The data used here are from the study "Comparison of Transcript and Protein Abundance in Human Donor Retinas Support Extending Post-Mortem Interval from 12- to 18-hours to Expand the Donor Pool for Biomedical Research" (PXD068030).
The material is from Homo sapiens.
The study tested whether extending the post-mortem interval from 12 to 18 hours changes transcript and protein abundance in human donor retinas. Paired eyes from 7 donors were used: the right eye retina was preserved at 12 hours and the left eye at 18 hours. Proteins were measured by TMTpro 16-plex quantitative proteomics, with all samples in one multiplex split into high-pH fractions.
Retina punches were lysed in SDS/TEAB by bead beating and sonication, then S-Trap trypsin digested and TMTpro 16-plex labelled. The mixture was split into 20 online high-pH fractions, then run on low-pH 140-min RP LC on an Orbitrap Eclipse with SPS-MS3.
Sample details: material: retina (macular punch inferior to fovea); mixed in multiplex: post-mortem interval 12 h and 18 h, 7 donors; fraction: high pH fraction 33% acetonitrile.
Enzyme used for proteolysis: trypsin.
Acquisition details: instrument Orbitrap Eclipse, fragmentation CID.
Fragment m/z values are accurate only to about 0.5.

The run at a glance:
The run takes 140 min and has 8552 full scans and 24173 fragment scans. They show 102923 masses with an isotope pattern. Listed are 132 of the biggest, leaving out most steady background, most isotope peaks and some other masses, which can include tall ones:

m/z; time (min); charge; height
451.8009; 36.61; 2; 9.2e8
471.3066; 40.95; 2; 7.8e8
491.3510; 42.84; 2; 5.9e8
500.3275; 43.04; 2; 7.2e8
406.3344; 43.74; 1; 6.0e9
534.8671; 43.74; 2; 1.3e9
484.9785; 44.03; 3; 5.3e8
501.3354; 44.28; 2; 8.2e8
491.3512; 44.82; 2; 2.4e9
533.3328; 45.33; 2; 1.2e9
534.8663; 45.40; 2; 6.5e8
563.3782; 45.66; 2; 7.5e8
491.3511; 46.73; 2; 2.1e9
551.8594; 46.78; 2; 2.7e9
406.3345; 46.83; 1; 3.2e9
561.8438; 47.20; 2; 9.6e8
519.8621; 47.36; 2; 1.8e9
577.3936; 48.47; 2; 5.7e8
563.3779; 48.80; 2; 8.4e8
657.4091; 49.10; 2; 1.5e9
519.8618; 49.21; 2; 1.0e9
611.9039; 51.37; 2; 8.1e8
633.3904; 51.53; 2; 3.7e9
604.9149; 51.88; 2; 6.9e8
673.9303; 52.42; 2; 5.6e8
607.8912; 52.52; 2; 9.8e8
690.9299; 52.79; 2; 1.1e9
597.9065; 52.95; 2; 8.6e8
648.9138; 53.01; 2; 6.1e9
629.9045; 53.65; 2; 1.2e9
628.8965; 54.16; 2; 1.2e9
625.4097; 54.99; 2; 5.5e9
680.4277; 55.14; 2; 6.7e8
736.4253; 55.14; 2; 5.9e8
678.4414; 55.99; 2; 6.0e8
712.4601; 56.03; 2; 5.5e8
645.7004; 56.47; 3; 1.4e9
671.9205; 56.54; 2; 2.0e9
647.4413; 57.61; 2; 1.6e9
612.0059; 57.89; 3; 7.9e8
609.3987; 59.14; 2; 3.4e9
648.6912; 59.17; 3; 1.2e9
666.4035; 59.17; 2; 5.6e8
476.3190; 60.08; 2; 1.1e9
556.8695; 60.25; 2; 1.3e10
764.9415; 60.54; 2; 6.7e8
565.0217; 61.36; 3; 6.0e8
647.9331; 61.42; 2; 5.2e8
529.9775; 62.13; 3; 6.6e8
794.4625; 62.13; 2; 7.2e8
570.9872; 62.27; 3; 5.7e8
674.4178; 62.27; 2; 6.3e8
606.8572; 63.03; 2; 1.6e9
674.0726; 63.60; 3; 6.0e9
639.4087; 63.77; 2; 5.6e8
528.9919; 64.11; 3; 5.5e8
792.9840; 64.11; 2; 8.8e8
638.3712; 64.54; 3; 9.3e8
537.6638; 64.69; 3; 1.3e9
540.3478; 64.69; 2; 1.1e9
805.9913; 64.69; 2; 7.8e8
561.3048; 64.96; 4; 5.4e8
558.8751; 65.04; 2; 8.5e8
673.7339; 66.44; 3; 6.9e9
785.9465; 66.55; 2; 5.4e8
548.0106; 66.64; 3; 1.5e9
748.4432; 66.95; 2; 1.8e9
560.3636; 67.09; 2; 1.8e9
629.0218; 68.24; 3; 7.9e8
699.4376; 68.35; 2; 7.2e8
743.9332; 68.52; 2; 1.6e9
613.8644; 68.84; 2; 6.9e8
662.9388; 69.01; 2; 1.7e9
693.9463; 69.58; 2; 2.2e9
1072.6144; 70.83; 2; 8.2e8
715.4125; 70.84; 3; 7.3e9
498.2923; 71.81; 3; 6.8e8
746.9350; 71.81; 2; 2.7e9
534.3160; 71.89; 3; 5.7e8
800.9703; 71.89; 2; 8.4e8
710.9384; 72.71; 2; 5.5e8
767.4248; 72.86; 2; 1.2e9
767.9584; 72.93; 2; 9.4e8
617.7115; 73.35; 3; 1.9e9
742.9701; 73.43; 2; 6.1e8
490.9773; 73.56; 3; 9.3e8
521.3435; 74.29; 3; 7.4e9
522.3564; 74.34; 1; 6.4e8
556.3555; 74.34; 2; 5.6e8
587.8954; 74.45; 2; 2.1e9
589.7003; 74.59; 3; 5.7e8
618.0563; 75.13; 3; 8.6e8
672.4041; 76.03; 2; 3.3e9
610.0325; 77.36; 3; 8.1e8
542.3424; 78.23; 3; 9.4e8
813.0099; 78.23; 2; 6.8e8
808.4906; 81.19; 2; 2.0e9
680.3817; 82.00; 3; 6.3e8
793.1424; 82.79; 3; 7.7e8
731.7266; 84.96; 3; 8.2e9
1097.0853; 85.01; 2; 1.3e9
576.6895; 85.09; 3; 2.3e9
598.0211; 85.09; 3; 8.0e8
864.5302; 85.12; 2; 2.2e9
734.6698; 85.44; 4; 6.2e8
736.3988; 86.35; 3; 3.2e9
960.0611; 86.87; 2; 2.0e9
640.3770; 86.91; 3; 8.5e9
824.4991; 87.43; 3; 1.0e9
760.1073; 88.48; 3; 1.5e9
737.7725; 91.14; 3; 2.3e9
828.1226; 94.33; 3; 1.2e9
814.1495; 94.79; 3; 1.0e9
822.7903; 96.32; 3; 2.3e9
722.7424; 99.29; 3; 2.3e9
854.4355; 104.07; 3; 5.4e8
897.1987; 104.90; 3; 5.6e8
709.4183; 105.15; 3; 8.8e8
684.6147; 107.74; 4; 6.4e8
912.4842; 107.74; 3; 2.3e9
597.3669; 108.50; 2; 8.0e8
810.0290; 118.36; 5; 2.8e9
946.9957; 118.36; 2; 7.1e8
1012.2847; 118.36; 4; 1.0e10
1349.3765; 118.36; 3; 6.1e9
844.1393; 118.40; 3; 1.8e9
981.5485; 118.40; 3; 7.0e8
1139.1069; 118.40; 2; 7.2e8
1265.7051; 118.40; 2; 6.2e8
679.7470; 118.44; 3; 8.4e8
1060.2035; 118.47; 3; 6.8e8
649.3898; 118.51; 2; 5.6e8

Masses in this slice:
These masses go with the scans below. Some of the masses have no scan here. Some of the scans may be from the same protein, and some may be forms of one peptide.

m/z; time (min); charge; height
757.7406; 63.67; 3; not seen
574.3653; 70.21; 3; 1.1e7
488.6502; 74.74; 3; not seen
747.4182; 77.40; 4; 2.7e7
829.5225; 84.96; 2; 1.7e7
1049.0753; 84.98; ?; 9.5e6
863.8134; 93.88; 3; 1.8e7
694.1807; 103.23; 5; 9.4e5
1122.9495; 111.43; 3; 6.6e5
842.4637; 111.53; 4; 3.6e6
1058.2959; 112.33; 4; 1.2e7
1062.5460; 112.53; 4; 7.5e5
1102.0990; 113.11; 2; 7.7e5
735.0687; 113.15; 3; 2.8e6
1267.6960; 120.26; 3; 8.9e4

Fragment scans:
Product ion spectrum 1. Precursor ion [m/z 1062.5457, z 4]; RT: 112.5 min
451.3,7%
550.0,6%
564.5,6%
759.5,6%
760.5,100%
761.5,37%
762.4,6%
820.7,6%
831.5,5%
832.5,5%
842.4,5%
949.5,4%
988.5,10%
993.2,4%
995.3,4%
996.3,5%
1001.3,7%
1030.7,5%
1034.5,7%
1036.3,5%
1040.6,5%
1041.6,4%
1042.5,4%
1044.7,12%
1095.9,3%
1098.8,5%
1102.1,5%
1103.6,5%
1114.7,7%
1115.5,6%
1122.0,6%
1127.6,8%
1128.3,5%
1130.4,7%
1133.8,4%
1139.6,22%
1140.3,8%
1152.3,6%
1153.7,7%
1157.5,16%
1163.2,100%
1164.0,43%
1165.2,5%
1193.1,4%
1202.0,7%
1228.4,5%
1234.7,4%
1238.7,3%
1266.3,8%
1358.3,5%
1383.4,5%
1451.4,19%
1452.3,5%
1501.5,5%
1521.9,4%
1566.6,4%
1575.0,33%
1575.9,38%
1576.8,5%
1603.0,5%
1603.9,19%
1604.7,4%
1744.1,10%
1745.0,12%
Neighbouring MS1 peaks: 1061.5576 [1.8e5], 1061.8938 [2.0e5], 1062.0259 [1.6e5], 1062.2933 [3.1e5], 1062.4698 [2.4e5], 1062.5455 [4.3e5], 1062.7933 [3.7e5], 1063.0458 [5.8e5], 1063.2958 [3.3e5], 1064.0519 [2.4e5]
Interpreted peaks: 451.3 [y1 +K(+304.21)], 564.5 [y2 +I], 760.5 [y4 +PV], 831.5 [y5 +A], 1098.8 [y8 +GPL], 550.0 [y8^2+], 1603.9 [y25^2+], 842.4 [b4], 1040.6 [b6 +PT], 1153.7 [b7 +L], 1501.5 [b22^2+], 1575.0 [b23^2+ +F], 1744.1 [b27^2+], 988.5 [y23-18^3+ or y23-17^3+], 761.5 [y4 isotope]
First choice: (+304.21)-NFFEPTLLC(+57.02)NVTQDM(+15.99)LC(+57.02)THEETFGPLAPVIK(+304.21) at M+1
Reliability: medium
Close rivals: (+304.21)-NFFEPTLLC(+57.02)N(+0.98)VTQDM(+15.99)LC(+57.02)THEETFGPLAPVIK(+304.21) - very low
Deamidation and a 13C precursor both add about 1 Da.
From: Succinate-semialdehyde dehydrogenase, mitochondrial (ALDH5A1, P51649)

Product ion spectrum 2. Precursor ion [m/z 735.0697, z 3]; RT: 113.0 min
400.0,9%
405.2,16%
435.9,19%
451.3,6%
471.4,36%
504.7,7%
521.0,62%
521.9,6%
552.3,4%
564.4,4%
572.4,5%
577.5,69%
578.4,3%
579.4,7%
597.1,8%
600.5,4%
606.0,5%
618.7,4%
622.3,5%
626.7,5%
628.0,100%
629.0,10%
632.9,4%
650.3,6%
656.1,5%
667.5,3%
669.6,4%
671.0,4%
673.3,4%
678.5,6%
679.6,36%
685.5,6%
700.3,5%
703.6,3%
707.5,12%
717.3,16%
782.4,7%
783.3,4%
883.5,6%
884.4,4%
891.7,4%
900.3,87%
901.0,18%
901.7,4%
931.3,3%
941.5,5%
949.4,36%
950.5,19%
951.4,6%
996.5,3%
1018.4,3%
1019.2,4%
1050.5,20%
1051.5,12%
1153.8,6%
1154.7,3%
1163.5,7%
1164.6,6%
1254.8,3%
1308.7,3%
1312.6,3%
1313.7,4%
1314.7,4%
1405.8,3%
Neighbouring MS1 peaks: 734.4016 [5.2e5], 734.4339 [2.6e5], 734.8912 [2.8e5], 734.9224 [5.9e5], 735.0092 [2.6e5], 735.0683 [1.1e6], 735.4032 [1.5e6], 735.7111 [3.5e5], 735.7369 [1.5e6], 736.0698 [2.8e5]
Interpreted peaks: 405.2 [y4], 552.3 [y5 +F], 949.4 [y8 +PWN], 1050.5 [y9 +T], 1163.5 [y10 +I], 700.3 [b4], 435.9 [b6^2+ +VA], 941.5 [b7 +A], 471.4 [b7^2+], 521.0 [b8^2+ +V], 1153.8 [b9 +I], 577.5 [b9^2+], 1254.8 [b10 +T], 628.0 [b10^2+], 900.3 [b14^2+], 931.3 [y8-18], 950.5 [y8 isotope], 1051.5 [y9 isotope], 1154.7 [b9 isotope], 1164.6 [y10 isotope]
First choice: (+304.21)-QPIGVAAVITPWNFPSAM
Reliability: fairly high
Close rivals: none found
From: Succinate-semialdehyde dehydrogenase, mitochondrial (ALDH5A1, P51649)

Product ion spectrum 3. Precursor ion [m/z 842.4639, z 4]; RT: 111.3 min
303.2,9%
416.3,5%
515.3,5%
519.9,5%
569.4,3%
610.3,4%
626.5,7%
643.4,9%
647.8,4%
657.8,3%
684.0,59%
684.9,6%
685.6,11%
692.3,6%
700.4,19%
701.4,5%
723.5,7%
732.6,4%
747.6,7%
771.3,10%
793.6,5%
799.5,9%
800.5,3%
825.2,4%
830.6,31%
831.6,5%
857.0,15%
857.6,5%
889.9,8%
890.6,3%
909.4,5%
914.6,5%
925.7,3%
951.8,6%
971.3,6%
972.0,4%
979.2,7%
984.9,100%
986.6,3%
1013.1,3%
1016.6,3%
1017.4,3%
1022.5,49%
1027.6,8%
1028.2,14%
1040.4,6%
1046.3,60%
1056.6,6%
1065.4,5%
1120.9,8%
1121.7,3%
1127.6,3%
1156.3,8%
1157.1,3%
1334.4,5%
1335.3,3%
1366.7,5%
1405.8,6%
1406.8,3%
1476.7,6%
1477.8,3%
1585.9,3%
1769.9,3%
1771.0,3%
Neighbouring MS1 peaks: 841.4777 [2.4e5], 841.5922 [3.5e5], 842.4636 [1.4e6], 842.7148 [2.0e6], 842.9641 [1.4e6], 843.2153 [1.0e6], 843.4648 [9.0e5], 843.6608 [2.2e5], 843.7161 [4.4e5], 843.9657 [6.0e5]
Interpreted peaks: 303.2 [y3 +AGR], 416.3 [y4 +L], 515.3 [y5 +V], 643.4 [y6 +Q], 700.4 [y7 +G], 799.5 [y8 +V], 1056.6 [y10 +QE], 1127.6 [y11 +A], 610.3 [b3 +(+304.21)-HPA], 723.5 [b4 +L], 569.4 [b8^2+], 1366.7 [b10 +ND], 684.0 [b10^2+], 732.6 [b11^2+ +P], 830.6 [b13^2+ +PV], 914.6 [b15^2+ +PA], 1027.6 [b17^2+ +LL], 1120.9 [b18^2+ +W], 1334.4 [b22^2+], 1405.8 [y27-18^2+], 1156.3 [b19^2+ or y22-18^2+], 701.4 [y7 isotope], 800.5 [y8 isotope]
First choice: (+304.21)-HPALPAM(+15.99)VNDPPVPALLWAQEVGQVLAGR
Reliability: high
Close rivals: none found
From: Isoform 3 of Seipin (BSCL2, Q96G97-4)

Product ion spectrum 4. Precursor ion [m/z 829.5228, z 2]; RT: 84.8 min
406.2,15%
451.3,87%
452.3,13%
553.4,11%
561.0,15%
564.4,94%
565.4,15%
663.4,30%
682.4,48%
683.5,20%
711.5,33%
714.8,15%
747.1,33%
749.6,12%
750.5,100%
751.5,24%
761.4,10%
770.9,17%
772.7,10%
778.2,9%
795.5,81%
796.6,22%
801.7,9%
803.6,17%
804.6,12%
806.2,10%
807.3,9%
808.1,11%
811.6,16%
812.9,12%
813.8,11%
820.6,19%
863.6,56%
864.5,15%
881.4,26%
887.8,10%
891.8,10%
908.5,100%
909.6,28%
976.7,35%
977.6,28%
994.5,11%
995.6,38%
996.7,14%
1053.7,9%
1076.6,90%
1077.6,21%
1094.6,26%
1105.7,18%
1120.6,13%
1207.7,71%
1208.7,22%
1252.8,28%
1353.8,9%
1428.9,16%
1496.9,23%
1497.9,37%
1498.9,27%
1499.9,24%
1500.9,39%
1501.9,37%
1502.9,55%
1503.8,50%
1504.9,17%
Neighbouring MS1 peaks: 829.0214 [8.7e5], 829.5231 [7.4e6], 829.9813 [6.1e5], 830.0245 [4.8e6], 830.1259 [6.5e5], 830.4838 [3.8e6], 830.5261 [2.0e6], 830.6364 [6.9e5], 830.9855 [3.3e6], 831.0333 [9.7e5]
Interpreted peaks: 451.3 [y1 +K(+304.21)], 564.4 [y2 +I], 663.4 [y3 +V], 750.5 [y4 +S], 863.6 [y5 +I], 976.7 [y6 +L], 1105.7 [y7 +E], 1252.8 [y8 +F], 406.2 [b1 +(+304.21)-T], 553.4 [b2 +F], 682.4 [b3 +E], 795.5 [b4 +L], 908.5 [b5 +I], 995.6 [b6 +S], 1094.6 [b7 +V], 1207.7 [b8 +I], 1076.6 [b7-18], 820.6 [p-18^2+], 452.3 [y1 isotope], 565.4 [y2 isotope], 683.5 [b3 isotope], 751.5 [y4 isotope], 796.6 [b4 isotope], 864.5 [y5 isotope], 909.6 [b5 isotope], 996.7 [b6 isotope], 1077.6 [b7-18 isotope], 1208.7 [b8 isotope]
First choice: (+304.21)-TFELISVIK(+304.21)
Reliability: high
Close rivals: none found
From: Receptor-type tyrosine-protein phosphatase zeta (PTPRZ1, P23471)

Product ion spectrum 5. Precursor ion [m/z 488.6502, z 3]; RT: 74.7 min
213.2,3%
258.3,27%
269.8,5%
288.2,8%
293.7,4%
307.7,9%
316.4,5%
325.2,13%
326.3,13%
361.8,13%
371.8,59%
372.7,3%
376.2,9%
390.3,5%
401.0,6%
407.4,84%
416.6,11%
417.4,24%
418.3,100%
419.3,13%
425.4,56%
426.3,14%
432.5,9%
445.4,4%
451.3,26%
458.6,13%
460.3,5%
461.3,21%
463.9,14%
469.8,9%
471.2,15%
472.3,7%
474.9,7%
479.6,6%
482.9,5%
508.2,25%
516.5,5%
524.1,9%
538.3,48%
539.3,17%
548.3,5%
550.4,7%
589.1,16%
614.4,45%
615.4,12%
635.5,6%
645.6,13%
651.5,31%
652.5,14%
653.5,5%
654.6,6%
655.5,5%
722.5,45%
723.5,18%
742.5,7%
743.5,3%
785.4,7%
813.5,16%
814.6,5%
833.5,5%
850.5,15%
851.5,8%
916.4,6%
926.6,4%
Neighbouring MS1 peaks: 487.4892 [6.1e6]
Interpreted peaks: 288.2 [y2 +LR], 425.4 [y3 +H], 213.2 [y3^2+], 538.3 [y4 +L], 269.8 [y4^2+], 651.5 [y5 +L], 722.5 [y6 +A], 361.8 [y6^2+], 850.5 [y7 +Q], 524.1 [y9^2+ +PV], 418.3 [b1 +(+304.21)-I], 258.3 [b2^2+ +P], 614.4 [b3 +V], 742.5 [b4 +Q], 371.8 [b4^2+], 813.5 [b5 +A], 407.4 [b5^2+], 926.6 [b6 +L], 463.9 [b6^2+], 589.1 [b8^2+ +LH], 645.6 [b9^2+ +L], 833.5 [y7-17], 390.3 [a1], 419.3 [b1 isotope], 426.3 [y3 isotope], 539.3 [y4 isotope], 615.4 [b3 isotope], 652.5 [y5 isotope], 723.5 [y6 isotope], 743.5 [b4 isotope], 814.6 [b5 isotope], 851.5 [y7 isotope]
First choice: (+304.21)-IPVQALLHLR
Reliability: high
Close rivals: none found
From: Guanine nucleotide-binding protein-like 1 (GNL1, P36915)

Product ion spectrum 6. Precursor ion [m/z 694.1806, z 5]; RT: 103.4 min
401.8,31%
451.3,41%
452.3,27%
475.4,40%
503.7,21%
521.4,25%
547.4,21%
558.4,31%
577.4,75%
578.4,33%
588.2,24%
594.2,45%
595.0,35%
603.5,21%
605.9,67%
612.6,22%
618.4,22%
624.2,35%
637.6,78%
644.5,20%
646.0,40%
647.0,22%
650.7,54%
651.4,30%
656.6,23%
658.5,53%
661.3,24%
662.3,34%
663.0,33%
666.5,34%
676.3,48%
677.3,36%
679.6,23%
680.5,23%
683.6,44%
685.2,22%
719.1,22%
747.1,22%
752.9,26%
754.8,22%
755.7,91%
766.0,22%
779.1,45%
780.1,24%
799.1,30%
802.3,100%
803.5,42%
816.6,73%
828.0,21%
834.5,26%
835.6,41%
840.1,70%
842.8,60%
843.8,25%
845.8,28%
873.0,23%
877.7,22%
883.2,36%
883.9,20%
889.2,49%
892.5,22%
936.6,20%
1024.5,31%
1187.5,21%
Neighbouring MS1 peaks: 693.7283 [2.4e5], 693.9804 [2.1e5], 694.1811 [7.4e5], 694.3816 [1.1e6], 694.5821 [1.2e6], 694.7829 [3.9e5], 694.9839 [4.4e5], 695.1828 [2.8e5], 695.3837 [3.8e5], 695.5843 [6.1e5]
Interpreted peaks: 577.4 [y5], 755.7 [y14^2+], 799.1 [y15^2+ +S], 842.8 [y16^2+ +S], 719.1 [y20^3+], 752.9 [y21^3+ +T], 840.1 [y23^3+ +NF], 521.4 [b2 +(+304.21)-DT], 618.4 [b3 +P], 802.3 [b5 +AL], 661.3 [a4], 578.4 [y5 isotope]
First choice: (+304.21)-DTPALFNFTTQELSSNPPLATILIPPHAR at M+1
Reliability: fairly high
Close rivals: none found
From: Glycogen synthase kinase-3 beta (GSK3B, P49841)

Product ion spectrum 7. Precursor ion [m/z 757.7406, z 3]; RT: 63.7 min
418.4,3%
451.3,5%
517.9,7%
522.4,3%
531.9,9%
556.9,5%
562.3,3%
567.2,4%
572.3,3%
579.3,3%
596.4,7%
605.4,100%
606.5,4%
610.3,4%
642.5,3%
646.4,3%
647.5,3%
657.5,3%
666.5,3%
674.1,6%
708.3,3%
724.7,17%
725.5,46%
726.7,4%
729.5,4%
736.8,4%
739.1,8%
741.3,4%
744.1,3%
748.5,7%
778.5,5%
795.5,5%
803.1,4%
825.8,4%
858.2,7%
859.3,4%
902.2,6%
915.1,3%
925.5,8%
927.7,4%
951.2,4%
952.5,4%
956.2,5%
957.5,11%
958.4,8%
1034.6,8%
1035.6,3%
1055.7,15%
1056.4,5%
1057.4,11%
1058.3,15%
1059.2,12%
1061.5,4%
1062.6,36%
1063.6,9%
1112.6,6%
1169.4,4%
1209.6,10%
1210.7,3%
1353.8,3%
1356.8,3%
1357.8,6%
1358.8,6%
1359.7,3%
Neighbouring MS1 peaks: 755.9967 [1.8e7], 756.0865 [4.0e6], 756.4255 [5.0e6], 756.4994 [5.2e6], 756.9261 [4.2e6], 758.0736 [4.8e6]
Interpreted peaks: 451.3 [y1 +K(+304.21)], 579.3 [y2 +Q], 795.5 [y4 +SE], 1112.6 [y7 +PGY], 556.9 [y7^2+], 1209.6 [y8 +P], 605.4 [y8^2+], 418.4 [b1 +(+304.21)-L], 925.5 [b5], 1062.6 [b6 +H], 531.9 [b6^2+], 657.5 [b9^2+ +PPG], 562.3 [y2-17], 1034.6 [a6], 1063.6 [b6 isotope], 1210.7 [y8 isotope]
First choice: (+304.21)-LSLC(+57.02)FHPPGYSEQK(+304.21)
Reliability: high
Close rivals: none found
From: Guanine nucleotide-binding protein-like 1 (GNL1, P36915)

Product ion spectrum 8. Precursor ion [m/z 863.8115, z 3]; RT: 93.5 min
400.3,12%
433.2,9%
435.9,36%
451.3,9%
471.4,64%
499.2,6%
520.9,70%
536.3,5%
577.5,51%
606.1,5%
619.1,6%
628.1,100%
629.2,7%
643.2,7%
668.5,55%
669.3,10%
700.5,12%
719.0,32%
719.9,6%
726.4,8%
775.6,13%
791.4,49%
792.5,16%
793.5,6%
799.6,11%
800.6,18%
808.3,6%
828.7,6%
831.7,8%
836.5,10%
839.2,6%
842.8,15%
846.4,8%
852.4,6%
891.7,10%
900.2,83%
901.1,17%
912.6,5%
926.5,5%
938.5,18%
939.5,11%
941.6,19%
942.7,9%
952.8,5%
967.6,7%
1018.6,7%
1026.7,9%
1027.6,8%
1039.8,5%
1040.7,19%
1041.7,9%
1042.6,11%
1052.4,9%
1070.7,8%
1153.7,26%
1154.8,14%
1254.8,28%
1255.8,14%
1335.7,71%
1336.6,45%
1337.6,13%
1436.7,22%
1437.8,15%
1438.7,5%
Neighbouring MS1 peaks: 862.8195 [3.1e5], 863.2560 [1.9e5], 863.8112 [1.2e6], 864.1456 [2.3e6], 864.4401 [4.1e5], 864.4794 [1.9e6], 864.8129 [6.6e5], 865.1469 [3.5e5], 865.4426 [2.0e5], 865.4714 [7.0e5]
Against scan 2, this peptide measures about 386.23 Da heavier. Recurring here: that scan's b7, b7^2+, b8^2+, b9, b9^2+, b10, b10^2+ and b14^2+. Shifted by that mass: scan 2's y4 to 791.4 (y7 here), y5 to 938.5 (y8 here), y8 to 1335.7 (y11 here), y9 to 1436.7 (y12 here).
Interpreted peaks: 536.3 [y4], 791.4 [y7 +PSA], 938.5 [y8 +F], 1052.4 [y9 +N], 1335.7 [y11 +PW], 668.5 [y11^2+], 1436.7 [y12 +T], 719.0 [y12^2+], 775.6 [y13^2+ +I], 433.2 [b1 +(+304.21)-Q], 700.5 [b4 +PIG], 799.6 [b5 +V], 400.3 [b5^2+], 435.9 [b6^2+ +A], 941.6 [b7 +A], 471.4 [b7^2+], 1040.7 [b8 +V], 520.9 [b8^2+], 1153.7 [b9 +I], 577.5 [b9^2+], 1254.8 [b10 +T], 628.1 [b10^2+], 900.2 [b14^2+], 619.1 [b10-18^2+], 1018.6 [b17-18^2+], 792.5 [y7 isotope], 939.5 [y8 isotope], 942.7 [b7 isotope], 1041.7 [b8 isotope], 1154.8 [b9 isotope], 1255.8 [b10 isotope], 1336.6 [y11 isotope], 1437.8 [y12 isotope]
First choice: (+304.21)-QPIGVAAVITPWNFPSAM(+15.99)ITR
Reliability: high
Close rivals: none found
From: Succinate-semialdehyde dehydrogenase, mitochondrial (ALDH5A1, P51649)

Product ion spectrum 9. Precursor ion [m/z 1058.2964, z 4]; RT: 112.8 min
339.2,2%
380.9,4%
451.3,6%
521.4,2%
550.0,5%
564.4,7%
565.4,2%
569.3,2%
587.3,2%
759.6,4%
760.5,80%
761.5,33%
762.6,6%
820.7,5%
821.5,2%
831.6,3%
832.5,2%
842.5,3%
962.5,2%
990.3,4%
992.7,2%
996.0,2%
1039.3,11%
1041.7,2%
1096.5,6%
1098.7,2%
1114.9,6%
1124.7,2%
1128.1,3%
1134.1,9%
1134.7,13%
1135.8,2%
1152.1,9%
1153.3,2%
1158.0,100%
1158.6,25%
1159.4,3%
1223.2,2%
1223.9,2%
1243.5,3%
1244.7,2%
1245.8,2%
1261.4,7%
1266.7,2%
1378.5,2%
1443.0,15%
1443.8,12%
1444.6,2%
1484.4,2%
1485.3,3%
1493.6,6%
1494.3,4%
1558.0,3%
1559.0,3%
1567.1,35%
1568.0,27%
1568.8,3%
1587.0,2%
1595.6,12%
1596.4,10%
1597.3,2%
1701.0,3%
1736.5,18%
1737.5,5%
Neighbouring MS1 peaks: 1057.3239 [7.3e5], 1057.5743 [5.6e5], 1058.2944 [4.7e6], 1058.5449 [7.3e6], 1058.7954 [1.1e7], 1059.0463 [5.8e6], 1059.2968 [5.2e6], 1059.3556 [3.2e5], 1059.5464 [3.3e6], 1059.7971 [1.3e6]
Interpreted peaks: 451.3 [y1 +K(+304.21)], 564.4 [y2 +I], 760.5 [y4 +PV], 380.9 [y4^2+], 831.6 [y5 +A], 1041.7 [y7 +PL], 1098.7 [y8 +G], 550.0 [y8^2+], 842.5 [b4], 1266.7 [b8], 1443.0 [b21^2+], 1493.6 [b22^2+ +T], 1567.1 [b23^2+ +F], 1484.4 [b22-18^2+], 1595.6 [b24^2+ or y25^2+], 565.4 [y2 isotope], 761.5 [y4 isotope], 832.5 [y5 isotope]
First choice: (+304.21)-NFFEPTLLC(+57.02)NVTQDMLC(+57.02)THEETFGPLAPVIK(+304.21)
Reliability: fairly high
Close rivals: none found
From: Succinate-semialdehyde dehydrogenase, mitochondrial (ALDH5A1, P51649)

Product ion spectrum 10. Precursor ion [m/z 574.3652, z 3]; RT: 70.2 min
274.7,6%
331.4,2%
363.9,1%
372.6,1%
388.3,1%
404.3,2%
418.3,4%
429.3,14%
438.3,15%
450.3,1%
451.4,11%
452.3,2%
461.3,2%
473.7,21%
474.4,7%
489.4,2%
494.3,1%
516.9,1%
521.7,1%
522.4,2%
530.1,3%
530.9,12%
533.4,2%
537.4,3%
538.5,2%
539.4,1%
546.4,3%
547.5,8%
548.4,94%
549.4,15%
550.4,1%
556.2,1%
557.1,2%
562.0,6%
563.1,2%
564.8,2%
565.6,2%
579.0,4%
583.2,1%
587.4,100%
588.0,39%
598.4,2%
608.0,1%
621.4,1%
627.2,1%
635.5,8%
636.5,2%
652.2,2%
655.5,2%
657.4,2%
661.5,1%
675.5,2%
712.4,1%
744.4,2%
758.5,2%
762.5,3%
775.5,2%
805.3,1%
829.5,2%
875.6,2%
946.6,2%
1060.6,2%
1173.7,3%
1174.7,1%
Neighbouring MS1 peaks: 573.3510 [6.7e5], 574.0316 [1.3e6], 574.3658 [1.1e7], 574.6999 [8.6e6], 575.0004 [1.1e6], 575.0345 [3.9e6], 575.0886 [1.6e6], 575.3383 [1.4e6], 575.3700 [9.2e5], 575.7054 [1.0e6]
Interpreted peaks: 451.4 [y1 +K(+304.21)], 548.4 [y2 +P], 274.7 [y2^2+], 775.5 [y4 +NL], 461.3 [b2 +(+304.21)-VG], 762.5 [b5 +LTS], 875.6 [b6 +I], 438.3 [b6^2+], 473.7 [b7^2+ +A], 1060.6 [b8 +N], 530.9 [b8^2+], 1173.7 [b9 +L], 587.4 [b9^2+], 657.4 [b4-18], 744.4 [b5-18], 429.3 [b6-18^2+], 546.4 [a3], 452.3 [y1 isotope], 549.4 [y2 isotope], 1174.7 [b9 isotope]
First choice: (+304.21)-VGLTSIANLPK(+304.21)
Reliability: high
Close rivals: none found
From: Acidic leucine-rich nuclear phosphoprotein 32 family member A (ANP32A, P39687)

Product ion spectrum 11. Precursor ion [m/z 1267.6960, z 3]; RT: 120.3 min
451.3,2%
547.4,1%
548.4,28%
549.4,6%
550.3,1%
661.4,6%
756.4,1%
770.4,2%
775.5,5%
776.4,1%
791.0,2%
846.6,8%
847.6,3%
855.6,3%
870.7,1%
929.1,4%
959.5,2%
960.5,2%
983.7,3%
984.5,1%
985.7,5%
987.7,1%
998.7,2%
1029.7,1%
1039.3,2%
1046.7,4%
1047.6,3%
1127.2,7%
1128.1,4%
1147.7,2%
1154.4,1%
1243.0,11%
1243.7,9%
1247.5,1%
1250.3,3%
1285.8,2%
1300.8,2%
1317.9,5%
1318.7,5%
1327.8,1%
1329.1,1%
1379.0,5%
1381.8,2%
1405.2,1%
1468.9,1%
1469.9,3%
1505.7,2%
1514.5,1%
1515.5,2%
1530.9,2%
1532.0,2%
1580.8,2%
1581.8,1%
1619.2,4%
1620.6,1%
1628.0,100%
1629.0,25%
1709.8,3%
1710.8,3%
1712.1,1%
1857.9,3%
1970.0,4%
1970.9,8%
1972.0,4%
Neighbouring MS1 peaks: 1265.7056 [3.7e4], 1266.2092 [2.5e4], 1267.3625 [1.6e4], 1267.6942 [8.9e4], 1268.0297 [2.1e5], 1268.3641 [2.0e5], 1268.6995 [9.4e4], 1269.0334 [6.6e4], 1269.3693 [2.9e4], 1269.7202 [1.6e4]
Interpreted peaks: 548.4 [y2 +PK(+304.21)], 661.4 [y3 +L], 775.5 [y4 +N], 846.6 [y5 +A], 959.5 [y6 +I], 1317.9 [y10], 1530.9 [y12 +NV], 1628.0 [y27^2+], 547.4 [b2 +(+304.21)-LE], 1580.8 [b11], 1709.8 [b12 +E], 855.6 [b12^2+], 929.1 [b13^2+ +F], 1970.0 [b14 +L], 985.7 [b14^2+], 1243.0 [b19^2+], 1243.7 [y9-17], 1127.2 [b17-18^2+], 549.4 [y2 isotope], 776.4 [y4 isotope], 847.6 [y5 isotope], 960.5 [y6 isotope], 1532.0 [y12 isotope], 1581.8 [b11 isotope], 1710.8 [b12 isotope]
First choice: (+304.21)-LEGLTDEFEELEFLSTINVGLTSIANLPK(+304.21)
Reliability: high
Close rivals: none found
From: Acidic leucine-rich nuclear phosphoprotein 32 family member A (ANP32A, P39687)

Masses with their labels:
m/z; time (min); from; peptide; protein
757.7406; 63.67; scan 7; (+304.21)-LSLC(+57.02)FHPPGYSEQK(+304.21); GNL1
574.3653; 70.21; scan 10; (+304.21)-VGLTSIANLPK(+304.21); ANP32A
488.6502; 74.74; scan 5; (+304.21)-IPVQALLHLR; GNL1
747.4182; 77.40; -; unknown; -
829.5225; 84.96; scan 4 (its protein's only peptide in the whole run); (+304.21)-TFELISVIK(+304.21); PTPRZ1 (rests on one peptide)
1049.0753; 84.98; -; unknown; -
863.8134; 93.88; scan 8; (+304.21)-QPIGVAAVITPWNFPSAM(+15.99)ITR; ALDH5A1
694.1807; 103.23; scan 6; (+304.21)-DTPALFNFTTQELSSNPPLATILIPPHAR at M+1; GSK3B
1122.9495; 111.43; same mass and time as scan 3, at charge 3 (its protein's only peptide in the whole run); (+304.21)-HPALPAM(+15.99)VNDPPVPALLWAQEVGQVLAGR; BSCL2 (rests on one peptide)
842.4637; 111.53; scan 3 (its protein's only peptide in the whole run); (+304.21)-HPALPAM(+15.99)VNDPPVPALLWAQEVGQVLAGR; BSCL2 (rests on one peptide)
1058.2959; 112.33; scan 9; (+304.21)-NFFEPTLLC(+57.02)NVTQDMLC(+57.02)THEETFGPLAPVIK(+304.21); ALDH5A1
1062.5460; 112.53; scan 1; (+304.21)-NFFEPTLLC(+57.02)NVTQDM(+15.99)LC(+57.02)THEETFGPLAPVIK(+304.21) at M+1 (uncertain); ALDH5A1
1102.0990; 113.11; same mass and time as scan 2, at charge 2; (+304.21)-QPIGVAAVITPWNFPSAM; ALDH5A1
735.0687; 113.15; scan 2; (+304.21)-QPIGVAAVITPWNFPSAM; ALDH5A1
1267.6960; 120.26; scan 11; (+304.21)-LEGLTDEFEELEFLSTINVGLTSIANLPK(+304.21); ANP32A

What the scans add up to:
- Scans 1, 2, 8 and 9: 3 peptides of Succinate-semialdehyde dehydrogenase, mitochondrial (ALDH5A1, P51649). These scans cover residues 193-213 and 418-448 of its 535 residues.
- Scans 5 and 7: 2 peptides of Guanine nucleotide-binding protein-like 1 (GNL1, P36915). These scans cover residues 451-460 and 514-527 of its 607 residues.
- Scans 10 and 11: 2 peptides of Acidic leucine-rich nuclear phosphoprotein 32 family member A (ANP32A, P39687). These scans cover residues 34-62 of its 249 residues.